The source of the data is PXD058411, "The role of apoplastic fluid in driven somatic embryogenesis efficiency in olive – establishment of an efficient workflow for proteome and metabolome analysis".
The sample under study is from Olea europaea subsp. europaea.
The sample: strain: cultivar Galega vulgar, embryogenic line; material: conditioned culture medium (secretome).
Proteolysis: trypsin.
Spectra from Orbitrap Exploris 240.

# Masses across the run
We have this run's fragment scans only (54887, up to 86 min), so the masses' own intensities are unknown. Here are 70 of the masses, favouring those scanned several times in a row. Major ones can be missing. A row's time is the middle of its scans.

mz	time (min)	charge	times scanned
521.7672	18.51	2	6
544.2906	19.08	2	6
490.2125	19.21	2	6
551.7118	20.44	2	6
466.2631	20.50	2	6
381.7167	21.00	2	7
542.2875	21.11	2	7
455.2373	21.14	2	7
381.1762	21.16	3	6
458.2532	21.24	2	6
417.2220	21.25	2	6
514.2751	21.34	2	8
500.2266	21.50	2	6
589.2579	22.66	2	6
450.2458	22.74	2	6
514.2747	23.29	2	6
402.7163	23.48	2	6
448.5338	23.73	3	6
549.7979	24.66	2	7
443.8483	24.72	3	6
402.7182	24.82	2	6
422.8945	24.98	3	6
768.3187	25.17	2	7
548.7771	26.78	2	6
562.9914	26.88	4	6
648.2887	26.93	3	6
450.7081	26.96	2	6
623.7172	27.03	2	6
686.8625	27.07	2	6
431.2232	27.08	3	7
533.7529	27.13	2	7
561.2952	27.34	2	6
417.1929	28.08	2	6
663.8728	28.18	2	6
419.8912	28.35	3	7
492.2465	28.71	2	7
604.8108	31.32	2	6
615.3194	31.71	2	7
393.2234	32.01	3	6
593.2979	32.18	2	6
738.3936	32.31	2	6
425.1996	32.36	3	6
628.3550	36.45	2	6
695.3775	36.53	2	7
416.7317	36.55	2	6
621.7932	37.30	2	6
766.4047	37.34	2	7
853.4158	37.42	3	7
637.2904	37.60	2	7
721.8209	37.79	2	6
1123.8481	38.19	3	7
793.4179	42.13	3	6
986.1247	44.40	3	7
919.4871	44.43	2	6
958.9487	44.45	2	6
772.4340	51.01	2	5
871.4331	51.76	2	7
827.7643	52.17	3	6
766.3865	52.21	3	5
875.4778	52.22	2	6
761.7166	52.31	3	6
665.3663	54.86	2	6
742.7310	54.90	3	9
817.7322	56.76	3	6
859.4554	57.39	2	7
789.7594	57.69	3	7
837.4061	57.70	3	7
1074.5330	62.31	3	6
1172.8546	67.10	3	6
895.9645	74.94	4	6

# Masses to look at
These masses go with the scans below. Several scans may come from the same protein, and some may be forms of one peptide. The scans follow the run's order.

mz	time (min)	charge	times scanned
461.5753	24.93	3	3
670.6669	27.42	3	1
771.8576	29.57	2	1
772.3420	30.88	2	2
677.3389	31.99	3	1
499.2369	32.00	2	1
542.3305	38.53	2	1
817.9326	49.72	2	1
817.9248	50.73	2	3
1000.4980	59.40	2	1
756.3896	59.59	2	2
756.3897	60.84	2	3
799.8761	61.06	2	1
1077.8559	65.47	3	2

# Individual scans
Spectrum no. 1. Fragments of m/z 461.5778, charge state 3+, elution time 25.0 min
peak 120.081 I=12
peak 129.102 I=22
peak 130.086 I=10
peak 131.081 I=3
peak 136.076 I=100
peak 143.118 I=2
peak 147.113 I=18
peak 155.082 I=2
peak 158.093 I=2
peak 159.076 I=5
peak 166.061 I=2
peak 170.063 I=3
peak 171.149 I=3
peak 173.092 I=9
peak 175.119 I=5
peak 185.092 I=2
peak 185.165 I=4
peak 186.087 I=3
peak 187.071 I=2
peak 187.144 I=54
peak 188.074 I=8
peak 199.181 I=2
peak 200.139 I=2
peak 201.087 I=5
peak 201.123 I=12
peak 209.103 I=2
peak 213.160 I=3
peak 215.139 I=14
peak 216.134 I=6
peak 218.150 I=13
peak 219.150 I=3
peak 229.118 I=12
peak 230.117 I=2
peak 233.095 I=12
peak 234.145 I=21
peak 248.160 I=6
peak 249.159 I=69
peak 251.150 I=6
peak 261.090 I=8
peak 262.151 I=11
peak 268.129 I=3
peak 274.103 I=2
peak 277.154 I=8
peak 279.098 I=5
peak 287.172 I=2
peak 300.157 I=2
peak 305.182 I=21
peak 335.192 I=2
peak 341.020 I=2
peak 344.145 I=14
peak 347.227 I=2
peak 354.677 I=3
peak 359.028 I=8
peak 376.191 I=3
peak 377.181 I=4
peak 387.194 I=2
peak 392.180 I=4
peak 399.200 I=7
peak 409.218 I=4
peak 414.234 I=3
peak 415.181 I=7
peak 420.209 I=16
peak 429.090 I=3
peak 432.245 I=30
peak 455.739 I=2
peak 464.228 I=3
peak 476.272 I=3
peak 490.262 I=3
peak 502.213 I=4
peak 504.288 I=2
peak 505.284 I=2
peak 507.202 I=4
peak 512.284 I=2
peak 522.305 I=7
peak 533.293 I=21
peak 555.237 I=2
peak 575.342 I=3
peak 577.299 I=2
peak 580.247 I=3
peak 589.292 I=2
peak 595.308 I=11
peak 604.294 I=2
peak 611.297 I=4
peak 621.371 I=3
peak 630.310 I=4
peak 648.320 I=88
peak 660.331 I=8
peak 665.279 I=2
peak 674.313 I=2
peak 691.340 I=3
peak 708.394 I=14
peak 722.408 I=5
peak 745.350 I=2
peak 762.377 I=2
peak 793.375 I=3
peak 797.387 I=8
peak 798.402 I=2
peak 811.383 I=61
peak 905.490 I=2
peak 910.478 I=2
Labelled peaks:
147.113  y1 +K
218.150  y2 +A
589.292  y6
660.331  y7 +A
797.387  y8 +H
399.200  y8++
910.478  y9 +L
455.739  y9++
512.284  y10++ +L
261.090  b2 +ME
490.262  b9++
129.102  y1-H2O
130.086  y1-NH3
200.139  y2-H2O
201.123  y2-NH3
387.194  y4-NH3
233.095  a2
Putative peptide: MEVLLHAQGADAK - highly likely, 90%

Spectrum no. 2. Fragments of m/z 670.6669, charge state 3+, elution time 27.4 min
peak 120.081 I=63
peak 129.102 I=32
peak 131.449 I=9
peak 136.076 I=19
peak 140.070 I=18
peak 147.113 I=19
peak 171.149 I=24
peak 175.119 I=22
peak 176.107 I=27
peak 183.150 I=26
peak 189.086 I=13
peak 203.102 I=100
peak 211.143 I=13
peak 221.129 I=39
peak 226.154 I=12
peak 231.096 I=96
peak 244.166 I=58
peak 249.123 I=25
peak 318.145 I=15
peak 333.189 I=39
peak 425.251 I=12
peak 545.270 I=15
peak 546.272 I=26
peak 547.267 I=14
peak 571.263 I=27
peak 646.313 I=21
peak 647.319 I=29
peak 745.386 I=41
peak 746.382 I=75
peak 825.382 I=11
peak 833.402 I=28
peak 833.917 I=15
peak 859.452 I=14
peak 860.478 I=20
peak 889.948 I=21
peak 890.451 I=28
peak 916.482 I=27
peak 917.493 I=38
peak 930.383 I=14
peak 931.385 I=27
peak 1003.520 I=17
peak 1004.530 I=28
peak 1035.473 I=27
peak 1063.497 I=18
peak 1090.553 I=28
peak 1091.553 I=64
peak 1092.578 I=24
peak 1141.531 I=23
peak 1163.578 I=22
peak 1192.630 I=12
Labelled peaks:
147.113  y1 +K
244.166  y2 +P
1035.473  y9
1163.578  y10 +K
833.402  y15++
889.948  y16++ +L
231.096  b2 +TE
545.270  b10++
129.102  y1-H2O
226.154  y2-H2O
425.251  y4-H2O
203.102  a2
120.081  F immonium
890.451  y16++ M+1
Putative peptide: TELTSSNLKDENSFQAPK with an M+1 precursor - highly likely, 90%

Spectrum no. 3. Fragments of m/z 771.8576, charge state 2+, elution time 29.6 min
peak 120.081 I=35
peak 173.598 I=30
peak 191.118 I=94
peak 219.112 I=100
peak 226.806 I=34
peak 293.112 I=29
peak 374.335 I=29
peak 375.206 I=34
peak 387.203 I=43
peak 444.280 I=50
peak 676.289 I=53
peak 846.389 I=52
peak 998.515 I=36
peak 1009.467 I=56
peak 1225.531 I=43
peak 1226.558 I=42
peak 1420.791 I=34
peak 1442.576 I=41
Labelled peaks:
676.289  y7
846.389  y9 +AV
1225.531  y12 +SEY
219.112  b2 +AF
387.203  b4-H2O
191.118  a2
293.112  int. EY
120.081  F immonium
Putative peptide: AFVSEYAVNGDDAGK - highly likely, 90%

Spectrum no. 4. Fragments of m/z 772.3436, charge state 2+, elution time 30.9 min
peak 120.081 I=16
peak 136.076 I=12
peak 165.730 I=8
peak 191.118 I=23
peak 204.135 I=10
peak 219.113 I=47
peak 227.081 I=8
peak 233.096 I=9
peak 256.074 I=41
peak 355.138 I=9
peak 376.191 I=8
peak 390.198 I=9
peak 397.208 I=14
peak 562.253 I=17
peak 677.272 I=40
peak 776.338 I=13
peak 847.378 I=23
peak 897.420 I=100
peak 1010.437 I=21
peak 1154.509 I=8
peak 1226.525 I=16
Compared with scan 3, this peptide measures about 0.97 Da heavier. Shared peaks include that scan's b2. Shifted by that mass: that scan's y7 to 677.272, y9 to 847.378, y12 to 1226.525.
Labelled peaks:
204.135  y2 +GK
390.198  y4 +DA
562.253  y6 +GD
677.272  y7 +N[Deamidated]
776.338  y8 +V
847.378  y9 +A
1010.437  y10 +Y
1226.525  y12 +SE
219.113  b2 +AF
1154.509  b11
191.118  a2
120.081  F immonium
136.076  Y immonium
Putative peptide: AFVSEYAVN[Deamidated]GDDAGK - almost certain, 99%

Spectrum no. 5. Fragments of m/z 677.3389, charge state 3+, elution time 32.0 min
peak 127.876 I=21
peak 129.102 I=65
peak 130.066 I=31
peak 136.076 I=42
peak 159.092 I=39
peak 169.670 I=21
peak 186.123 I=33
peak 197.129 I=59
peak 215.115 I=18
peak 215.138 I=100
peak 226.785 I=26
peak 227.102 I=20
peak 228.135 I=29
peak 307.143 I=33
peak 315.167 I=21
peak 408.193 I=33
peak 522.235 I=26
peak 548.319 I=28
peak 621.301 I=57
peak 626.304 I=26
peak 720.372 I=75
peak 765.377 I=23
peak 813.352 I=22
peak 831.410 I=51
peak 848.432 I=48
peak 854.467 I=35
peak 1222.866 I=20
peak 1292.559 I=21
Labelled peaks:
307.143  y2 +C[Carbamidomethyl]K
408.193  y3 +T
522.235  y4 +N
621.301  y5 +V
720.372  y6 +V
848.432  y7 +Q
129.102  y1-H2O
831.410  y7-NH3
765.377  b7-H2O
215.138  a2
186.123  int. GK
227.102  int. PE
228.135  int. VQ
315.167  int. EGK
159.092  W immonium
Putative peptide: EIEGKPEWNVQVVNTC[Carbamidomethyl]K - highly likely, 90%

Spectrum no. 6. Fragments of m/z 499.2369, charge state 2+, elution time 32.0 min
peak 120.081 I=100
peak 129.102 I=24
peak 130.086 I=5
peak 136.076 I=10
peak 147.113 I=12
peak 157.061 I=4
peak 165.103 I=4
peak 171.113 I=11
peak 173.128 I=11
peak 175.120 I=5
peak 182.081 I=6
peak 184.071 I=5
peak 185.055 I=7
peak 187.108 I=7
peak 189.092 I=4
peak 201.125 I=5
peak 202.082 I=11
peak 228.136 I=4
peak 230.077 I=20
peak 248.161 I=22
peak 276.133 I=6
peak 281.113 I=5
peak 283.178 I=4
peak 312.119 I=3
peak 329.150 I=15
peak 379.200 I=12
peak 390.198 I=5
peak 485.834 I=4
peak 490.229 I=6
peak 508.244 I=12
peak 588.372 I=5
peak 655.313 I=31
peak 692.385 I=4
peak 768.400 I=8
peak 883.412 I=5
Labelled peaks:
147.113  y1 +K
248.161  y2 +T
379.200  y3 +M
508.244  y4 +E
655.313  y5 +F
768.400  y6 +L
230.077  b2 +ND
490.229  b4 +LF
129.102  y1-H2O
130.086  y1-NH3
202.082  a2
120.081  F immonium
Putative peptide: NDLFEMTK - almost certain, 99%

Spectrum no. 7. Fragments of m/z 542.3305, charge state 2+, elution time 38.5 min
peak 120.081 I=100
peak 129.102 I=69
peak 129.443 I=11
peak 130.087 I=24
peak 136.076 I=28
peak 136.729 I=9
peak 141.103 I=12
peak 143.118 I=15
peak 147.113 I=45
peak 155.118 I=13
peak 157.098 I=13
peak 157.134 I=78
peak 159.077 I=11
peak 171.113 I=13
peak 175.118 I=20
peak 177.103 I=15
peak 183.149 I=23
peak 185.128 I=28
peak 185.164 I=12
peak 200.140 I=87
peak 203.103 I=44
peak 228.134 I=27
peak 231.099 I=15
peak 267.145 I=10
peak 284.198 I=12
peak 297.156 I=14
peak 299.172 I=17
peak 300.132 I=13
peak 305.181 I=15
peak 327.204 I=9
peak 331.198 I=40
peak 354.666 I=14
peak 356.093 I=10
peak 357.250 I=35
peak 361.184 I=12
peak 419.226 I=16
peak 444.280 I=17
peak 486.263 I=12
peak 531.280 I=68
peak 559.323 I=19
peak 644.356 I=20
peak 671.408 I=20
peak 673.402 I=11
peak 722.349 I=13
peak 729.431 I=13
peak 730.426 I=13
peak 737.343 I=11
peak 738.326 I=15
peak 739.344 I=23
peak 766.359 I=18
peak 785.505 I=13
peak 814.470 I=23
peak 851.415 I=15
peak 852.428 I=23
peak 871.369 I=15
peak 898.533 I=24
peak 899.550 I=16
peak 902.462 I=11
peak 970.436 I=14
Labelled peaks:
147.113  y1 +K
357.250  y3 +PI
444.280  y4 +S
671.408  y6 +NL
898.533  y8 +NL
185.128  b2 +AL
299.172  b3 +N
129.102  y1-H2O
130.087  y1-NH3
327.204  y6-H2O++
157.134  a2
Putative peptide: ALNLNLSPIK with an M+1 precursor - almost certain, 99%

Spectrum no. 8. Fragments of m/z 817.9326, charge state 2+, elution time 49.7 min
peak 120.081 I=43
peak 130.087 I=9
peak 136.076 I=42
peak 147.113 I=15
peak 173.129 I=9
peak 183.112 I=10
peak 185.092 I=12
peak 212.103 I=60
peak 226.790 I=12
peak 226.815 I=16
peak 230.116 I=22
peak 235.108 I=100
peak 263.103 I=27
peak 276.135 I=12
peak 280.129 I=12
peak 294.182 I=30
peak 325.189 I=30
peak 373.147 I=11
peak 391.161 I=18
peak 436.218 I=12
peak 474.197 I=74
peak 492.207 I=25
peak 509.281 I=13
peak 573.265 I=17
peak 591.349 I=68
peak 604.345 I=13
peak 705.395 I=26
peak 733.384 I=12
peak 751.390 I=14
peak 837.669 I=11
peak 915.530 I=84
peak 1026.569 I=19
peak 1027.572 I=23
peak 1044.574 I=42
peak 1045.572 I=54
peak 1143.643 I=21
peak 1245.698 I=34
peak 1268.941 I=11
Labelled peaks:
147.113  y1 +K
294.182  y2 +F
591.349  y5 +PSI
705.395  y6 +N
915.530  y8 +PI
1044.574  y9 +E
1143.643  y10 +V
263.103  b2 +DF
391.161  b3 +Q
492.207  b4 +T
130.087  y1-NH3
1026.569  y9-H2O
373.147  b3-H2O
474.197  b4-H2O
573.265  b5-H2O
235.108  a2
185.092  int. PS
212.103  int. NP
230.116  int. QT
276.135  int. FQ
325.189  int. PIN
120.081  F immonium
1027.572  y9-H2O M+1
1045.572  y9 M+1
Putative peptide: DFQTVEPINPSIFK - highly likely, 90%

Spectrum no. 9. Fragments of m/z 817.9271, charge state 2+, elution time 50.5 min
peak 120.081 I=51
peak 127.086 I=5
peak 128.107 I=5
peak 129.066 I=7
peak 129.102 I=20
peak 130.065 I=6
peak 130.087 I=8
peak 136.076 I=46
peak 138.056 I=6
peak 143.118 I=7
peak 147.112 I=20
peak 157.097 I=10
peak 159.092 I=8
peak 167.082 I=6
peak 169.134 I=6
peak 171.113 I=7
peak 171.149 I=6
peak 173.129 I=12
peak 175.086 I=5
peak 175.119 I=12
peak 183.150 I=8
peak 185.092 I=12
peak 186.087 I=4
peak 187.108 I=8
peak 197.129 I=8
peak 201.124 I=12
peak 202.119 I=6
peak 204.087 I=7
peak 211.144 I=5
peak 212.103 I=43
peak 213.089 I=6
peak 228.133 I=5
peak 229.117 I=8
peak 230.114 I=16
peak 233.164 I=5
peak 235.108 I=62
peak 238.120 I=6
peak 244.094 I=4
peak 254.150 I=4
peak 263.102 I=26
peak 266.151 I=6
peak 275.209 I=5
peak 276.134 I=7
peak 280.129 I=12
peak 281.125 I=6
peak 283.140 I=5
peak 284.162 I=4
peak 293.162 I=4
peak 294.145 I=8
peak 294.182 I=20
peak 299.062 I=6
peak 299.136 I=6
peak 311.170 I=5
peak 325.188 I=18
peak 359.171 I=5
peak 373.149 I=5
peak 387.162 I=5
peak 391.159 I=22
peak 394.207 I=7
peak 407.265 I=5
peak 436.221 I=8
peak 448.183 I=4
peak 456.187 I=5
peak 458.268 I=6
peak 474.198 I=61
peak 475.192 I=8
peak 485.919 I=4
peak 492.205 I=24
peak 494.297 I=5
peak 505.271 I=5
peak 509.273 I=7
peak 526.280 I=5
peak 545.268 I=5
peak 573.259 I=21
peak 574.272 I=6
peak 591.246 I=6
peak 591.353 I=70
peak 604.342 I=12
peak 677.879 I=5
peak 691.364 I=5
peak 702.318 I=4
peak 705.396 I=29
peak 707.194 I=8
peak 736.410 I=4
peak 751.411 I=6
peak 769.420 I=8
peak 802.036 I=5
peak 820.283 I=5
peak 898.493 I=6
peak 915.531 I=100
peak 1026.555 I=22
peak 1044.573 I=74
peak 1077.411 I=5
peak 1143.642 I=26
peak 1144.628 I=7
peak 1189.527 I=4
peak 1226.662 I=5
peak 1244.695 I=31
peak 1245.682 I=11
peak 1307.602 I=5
The same precursor as scan 8. The peaks in common include that scan's b4, y1, y2, y5, y6, y8, y9 and y10.
Labelled peaks:
147.112  y1 +K
294.182  y2 +F
407.265  y3 +I
494.297  y4 +S
591.353  y5 +P
705.396  y6 +N
915.531  y8 +PI
458.268  y8++
1044.573  y9 +E
1143.642  y10 +V
1244.695  y11 +T
263.102  b2 +DF
391.159  b3 +Q
492.205  b4 +T
129.102  y1-H2O
130.087  y1-NH3
898.493  y8-NH3
1026.555  y9-H2O
1226.662  y11-H2O
677.879  y12-H2O++
751.411  y13-H2O++
373.149  b3-H2O
474.198  b4-H2O
573.259  b5-H2O
702.318  b6-H2O
235.108  a2
157.097  int. PS-CO
167.082  int. PS-H2O
173.129  int. TV-CO
183.150  int. PI-CO
185.092  int. PS
201.124  int. TV
202.119  int. QT-CO
211.144  int. PI
212.103  int. NP
228.133  int. IN
229.117  int. VE
230.114  int. QT
276.134  int. FQ
281.125  int. NPS-H2O
299.136  int. NPS
325.188  int. PIN
509.273  int. PINPS
120.081  F immonium
Putative peptide: DFQTVEPINPSIFK - almost certain, 99%

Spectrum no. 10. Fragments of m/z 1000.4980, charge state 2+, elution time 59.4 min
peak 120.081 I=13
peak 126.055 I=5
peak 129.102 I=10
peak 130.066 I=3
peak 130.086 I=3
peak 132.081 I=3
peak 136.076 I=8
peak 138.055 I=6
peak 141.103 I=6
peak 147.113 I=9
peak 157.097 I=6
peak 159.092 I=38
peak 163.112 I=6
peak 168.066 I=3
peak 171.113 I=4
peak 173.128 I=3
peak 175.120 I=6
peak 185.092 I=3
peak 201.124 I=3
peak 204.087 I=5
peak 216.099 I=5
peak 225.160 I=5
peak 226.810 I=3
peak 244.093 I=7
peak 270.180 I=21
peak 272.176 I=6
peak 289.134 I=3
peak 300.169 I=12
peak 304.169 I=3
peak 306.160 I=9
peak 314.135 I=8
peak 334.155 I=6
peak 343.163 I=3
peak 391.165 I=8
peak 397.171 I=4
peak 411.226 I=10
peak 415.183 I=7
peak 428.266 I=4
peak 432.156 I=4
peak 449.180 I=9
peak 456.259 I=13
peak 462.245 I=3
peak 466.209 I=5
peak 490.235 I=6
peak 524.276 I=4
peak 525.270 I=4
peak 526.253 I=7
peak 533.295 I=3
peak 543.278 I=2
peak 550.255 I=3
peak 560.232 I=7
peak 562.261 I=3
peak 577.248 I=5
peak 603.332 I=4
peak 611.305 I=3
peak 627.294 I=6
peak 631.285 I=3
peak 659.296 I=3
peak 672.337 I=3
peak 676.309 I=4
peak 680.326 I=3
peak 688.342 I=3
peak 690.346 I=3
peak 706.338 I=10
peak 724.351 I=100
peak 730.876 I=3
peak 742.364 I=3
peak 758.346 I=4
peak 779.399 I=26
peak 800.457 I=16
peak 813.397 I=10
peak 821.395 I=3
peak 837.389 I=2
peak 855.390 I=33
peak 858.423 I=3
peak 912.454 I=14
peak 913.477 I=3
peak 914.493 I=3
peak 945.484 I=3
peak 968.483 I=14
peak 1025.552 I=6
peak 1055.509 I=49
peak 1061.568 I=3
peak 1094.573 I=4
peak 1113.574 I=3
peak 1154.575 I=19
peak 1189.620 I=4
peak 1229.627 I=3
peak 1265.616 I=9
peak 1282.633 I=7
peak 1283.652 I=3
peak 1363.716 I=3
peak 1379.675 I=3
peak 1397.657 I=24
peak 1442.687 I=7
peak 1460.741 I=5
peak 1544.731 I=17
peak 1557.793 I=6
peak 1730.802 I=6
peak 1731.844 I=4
Labelled peaks:
147.113  y1 +K
411.226  y3 +TY
526.253  y4 +D
627.294  y5 +T
724.351  y6 +P
855.390  y7 +M
968.483  y8 +L
1055.509  y9 +S
1154.575  y10 +V
1282.633  y11 +Q
1397.657  y12 +D
1544.731  y13 +F
1730.802  y14 +W
157.097  b2 +GV
270.180  b3 +I
456.259  b4 +W
603.332  b5 +F
945.484  b8 +DQV
130.086  y1-NH3
706.338  y6-H2O
837.389  y7-H2O
1265.616  y11-NH3
1379.675  y12-H2O
129.102  a2
428.266  a4
173.128  int. SL-CO
201.124  int. SL
216.099  int. DQ-CO
244.093  int. DQ
272.176  int. IW-CO
300.169  int. IW
306.160  int. WF-CO
314.135  int. PTD
334.155  int. WF
343.163  int. DQV
415.183  int. PTDT
449.180  int. WFD
120.081  F immonium
136.076  Y immonium
159.092  W immonium
Putative peptide: GVIWFDQVSLMPTDTYK - almost certain, 99%

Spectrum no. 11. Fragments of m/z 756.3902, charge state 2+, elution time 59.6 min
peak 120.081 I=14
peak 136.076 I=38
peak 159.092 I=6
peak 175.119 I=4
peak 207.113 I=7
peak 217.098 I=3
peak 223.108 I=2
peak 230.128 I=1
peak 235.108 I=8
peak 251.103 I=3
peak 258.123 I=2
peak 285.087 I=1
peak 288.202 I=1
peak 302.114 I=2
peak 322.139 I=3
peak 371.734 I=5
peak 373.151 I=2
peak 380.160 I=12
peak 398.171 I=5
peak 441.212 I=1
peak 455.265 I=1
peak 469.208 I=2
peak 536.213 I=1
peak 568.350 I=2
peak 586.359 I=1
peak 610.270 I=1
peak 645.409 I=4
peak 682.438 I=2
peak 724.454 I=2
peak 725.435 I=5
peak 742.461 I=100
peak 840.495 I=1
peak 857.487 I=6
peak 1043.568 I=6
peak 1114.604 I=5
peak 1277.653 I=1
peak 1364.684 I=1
Labelled peaks:
175.119  y1 +R
288.202  y2 +L
645.409  y5 +PFL
742.461  y6 +P
371.734  y6++
857.487  y7 +D
1043.568  y8 +W
1114.604  y9 +A
235.108  b2 +FS
398.171  b3 +Y
469.208  b4 +A
725.435  y6-NH3
217.098  b2-H2O
380.160  b3-H2O
207.113  a2
441.212  a4
223.108  int. SY-CO
230.128  int. AW-CO
251.103  int. SY
258.123  int. AW
302.114  int. WD
322.139  int. SYA
373.151  int. AWD
455.265  int. PPFL
536.213  int. YAWD
568.350  int. PPFLL
120.081  F immonium
136.076  Y immonium
159.092  W immonium
Putative peptide: FSYAWDPPFLLR - almost certain, 99%

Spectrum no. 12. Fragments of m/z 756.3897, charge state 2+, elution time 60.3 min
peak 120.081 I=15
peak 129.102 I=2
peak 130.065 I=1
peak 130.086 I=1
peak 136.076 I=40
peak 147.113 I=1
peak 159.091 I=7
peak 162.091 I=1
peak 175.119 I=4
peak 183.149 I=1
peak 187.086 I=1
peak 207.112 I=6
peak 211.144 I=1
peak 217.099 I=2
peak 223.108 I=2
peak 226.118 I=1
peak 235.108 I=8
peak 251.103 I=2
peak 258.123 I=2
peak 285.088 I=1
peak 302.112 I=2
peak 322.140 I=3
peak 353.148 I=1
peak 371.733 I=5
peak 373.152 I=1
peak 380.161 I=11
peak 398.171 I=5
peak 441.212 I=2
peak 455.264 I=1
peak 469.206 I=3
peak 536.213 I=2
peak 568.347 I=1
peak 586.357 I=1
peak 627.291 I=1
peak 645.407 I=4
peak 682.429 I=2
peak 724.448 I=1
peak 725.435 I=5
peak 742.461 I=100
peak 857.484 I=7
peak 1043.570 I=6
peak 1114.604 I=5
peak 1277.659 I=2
Same precursor as scan 11. Recurring here: scan 11's b4, y1, y5, y6, y6++, y7, y8 and y9.
Labelled peaks:
175.119  y1 +R
645.407  y5
742.461  y6 +P
371.733  y6++
857.484  y7 +D
1043.570  y8 +W
1114.604  y9 +A
1277.659  y10 +Y
235.108  b2 +FS
398.171  b3 +Y
469.206  b4 +A
725.435  y6-NH3
217.099  b2-H2O
380.161  b3-H2O
207.112  a2
441.212  a4
223.108  int. SY-CO
251.103  int. SY
258.123  int. AW
302.112  int. WD
322.140  int. SYA
373.152  int. AWD
455.264  int. PPFL
536.213  int. YAWD
568.347  int. PPFLL
120.081  F immonium
136.076  Y immonium
159.091  W immonium
Putative peptide: FSYAWDPPFLLR - almost certain, 99%

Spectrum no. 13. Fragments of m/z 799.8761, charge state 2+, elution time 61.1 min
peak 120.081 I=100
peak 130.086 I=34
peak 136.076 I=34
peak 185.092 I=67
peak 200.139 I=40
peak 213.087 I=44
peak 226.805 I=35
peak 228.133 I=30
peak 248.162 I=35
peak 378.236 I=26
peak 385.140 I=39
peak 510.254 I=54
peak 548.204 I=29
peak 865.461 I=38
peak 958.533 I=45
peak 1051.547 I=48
Labelled peaks:
248.162  y2 +TK
510.254  y4 +FD
865.461  y7 +IEI
1051.547  y8 +W
213.087  b2 +DP
385.140  b4 +DG
548.204  b5 +Y
130.086  y1-NH3
185.092  a2
120.081  F immonium
136.076  Y immonium
Putative peptide: DPDGYWIEIFDTK - almost certain, 99%

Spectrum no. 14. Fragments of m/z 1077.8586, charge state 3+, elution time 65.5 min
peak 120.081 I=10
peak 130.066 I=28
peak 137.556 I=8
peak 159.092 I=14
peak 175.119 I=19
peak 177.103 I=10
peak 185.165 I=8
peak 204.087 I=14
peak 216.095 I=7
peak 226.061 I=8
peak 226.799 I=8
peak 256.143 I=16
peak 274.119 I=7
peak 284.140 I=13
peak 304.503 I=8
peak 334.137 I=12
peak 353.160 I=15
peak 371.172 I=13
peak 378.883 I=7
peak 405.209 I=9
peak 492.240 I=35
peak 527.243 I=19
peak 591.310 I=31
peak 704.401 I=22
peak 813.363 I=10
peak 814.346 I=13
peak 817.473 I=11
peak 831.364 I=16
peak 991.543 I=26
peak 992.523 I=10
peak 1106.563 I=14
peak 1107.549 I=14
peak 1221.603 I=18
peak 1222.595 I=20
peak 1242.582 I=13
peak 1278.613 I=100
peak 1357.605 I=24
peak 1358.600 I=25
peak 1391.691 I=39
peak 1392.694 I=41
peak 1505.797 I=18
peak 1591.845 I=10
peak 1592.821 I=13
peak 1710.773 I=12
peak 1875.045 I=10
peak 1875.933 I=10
Labelled peaks:
175.119  y1 +R
405.209  y3 +TE
492.240  y4 +S
591.310  y5 +V
704.401  y6 +I
817.473  y7 +L
991.543  y9 +SS
1106.563  y10 +D
1221.603  y11 +D
1278.613  y12 +G
1391.691  y13 +I
1591.845  y15 +SI
334.137  b3 +GFE
831.364  b9
1242.582  b13
1357.605  b14 +D
813.363  b9-H2O
814.346  b9-NH3
1710.773  b17-NH3
177.103  a2
256.143  int. PW-CO
274.119  int. WS
284.140  int. PW
353.160  int. PWS-H2O
371.172  int. PWS
527.243  int. PSNID
120.081  F immonium
159.092  W immonium
1358.600  b14 M+1
1392.694  y13 M+1
Putative peptide: GFEAGGPNTPSNIDPWSIIGDDSSLIVSTER - almost certain, 99%

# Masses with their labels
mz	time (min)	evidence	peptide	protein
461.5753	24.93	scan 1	MEVLLHAQGADAK	non-reducing end alpha-L-arabinofuranosidase (A0A8S0T9M2)
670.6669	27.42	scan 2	TELTSSNLKDENSFQAPK with an M+1 precursor	non-reducing end alpha-L-arabinofuranosidase (A0A8S0T9M2)
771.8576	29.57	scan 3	AFVSEYAVNGDDAGK	non-reducing end alpha-L-arabinofuranosidase (A0A8S0T9M2)
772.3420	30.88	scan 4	AFVSEYAVN[Deamidated]GDDAGK	non-reducing end alpha-L-arabinofuranosidase (A0A8S0T9M2)
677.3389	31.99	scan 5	EIEGKPEWNVQVVNTC[Carbamidomethyl]K	Uncharacterized protein (A0A8S0VJZ4)
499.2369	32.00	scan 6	NDLFEMTK	non-reducing end alpha-L-arabinofuranosidase (A0A8S0T9M2)
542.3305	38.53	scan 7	ALNLNLSPIK with an M+1 precursor	Probable carboxylesterase 8 (A0A8S0SJC3)
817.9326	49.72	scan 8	DFQTVEPINPSIFK	Uncharacterized protein (A0A8S0VJZ4)
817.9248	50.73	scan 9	DFQTVEPINPSIFK	Uncharacterized protein (A0A8S0VJZ4)
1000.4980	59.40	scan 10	GVIWFDQVSLMPTDTYK	non-reducing end alpha-L-arabinofuranosidase (A0A8S0T9M2)
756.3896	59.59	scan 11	FSYAWDPPFLLR	Uncharacterized protein (A0A8S0VJZ4)
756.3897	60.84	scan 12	FSYAWDPPFLLR	Uncharacterized protein (A0A8S0VJZ4)
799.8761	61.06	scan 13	DPDGYWIEIFDTK	Lactoylglutathione lyase (A0A8S0QCB8)
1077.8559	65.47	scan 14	GFEAGGPNTPSNIDPWSIIGDDSSLIVSTER	a variant or close relative of non-reducing end alpha-L-arabinofuranosidase (A0A8S0T9M2)

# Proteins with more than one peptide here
- Scans 1, 2, 3, 4, 6, 10 and 14: 6 peptides of non-reducing end alpha-L-arabinofuranosidase (OLEA9_A093401, A0A8S0T9M2) or of its close relatives.
- Scans 5, 8, 9, 11 and 12: 3 peptides of Uncharacterized protein (OLEA9_A049405, A0A8S0VJZ4). These scans cover residues 68-84, 96-109 and 131-142 of its 150 residues.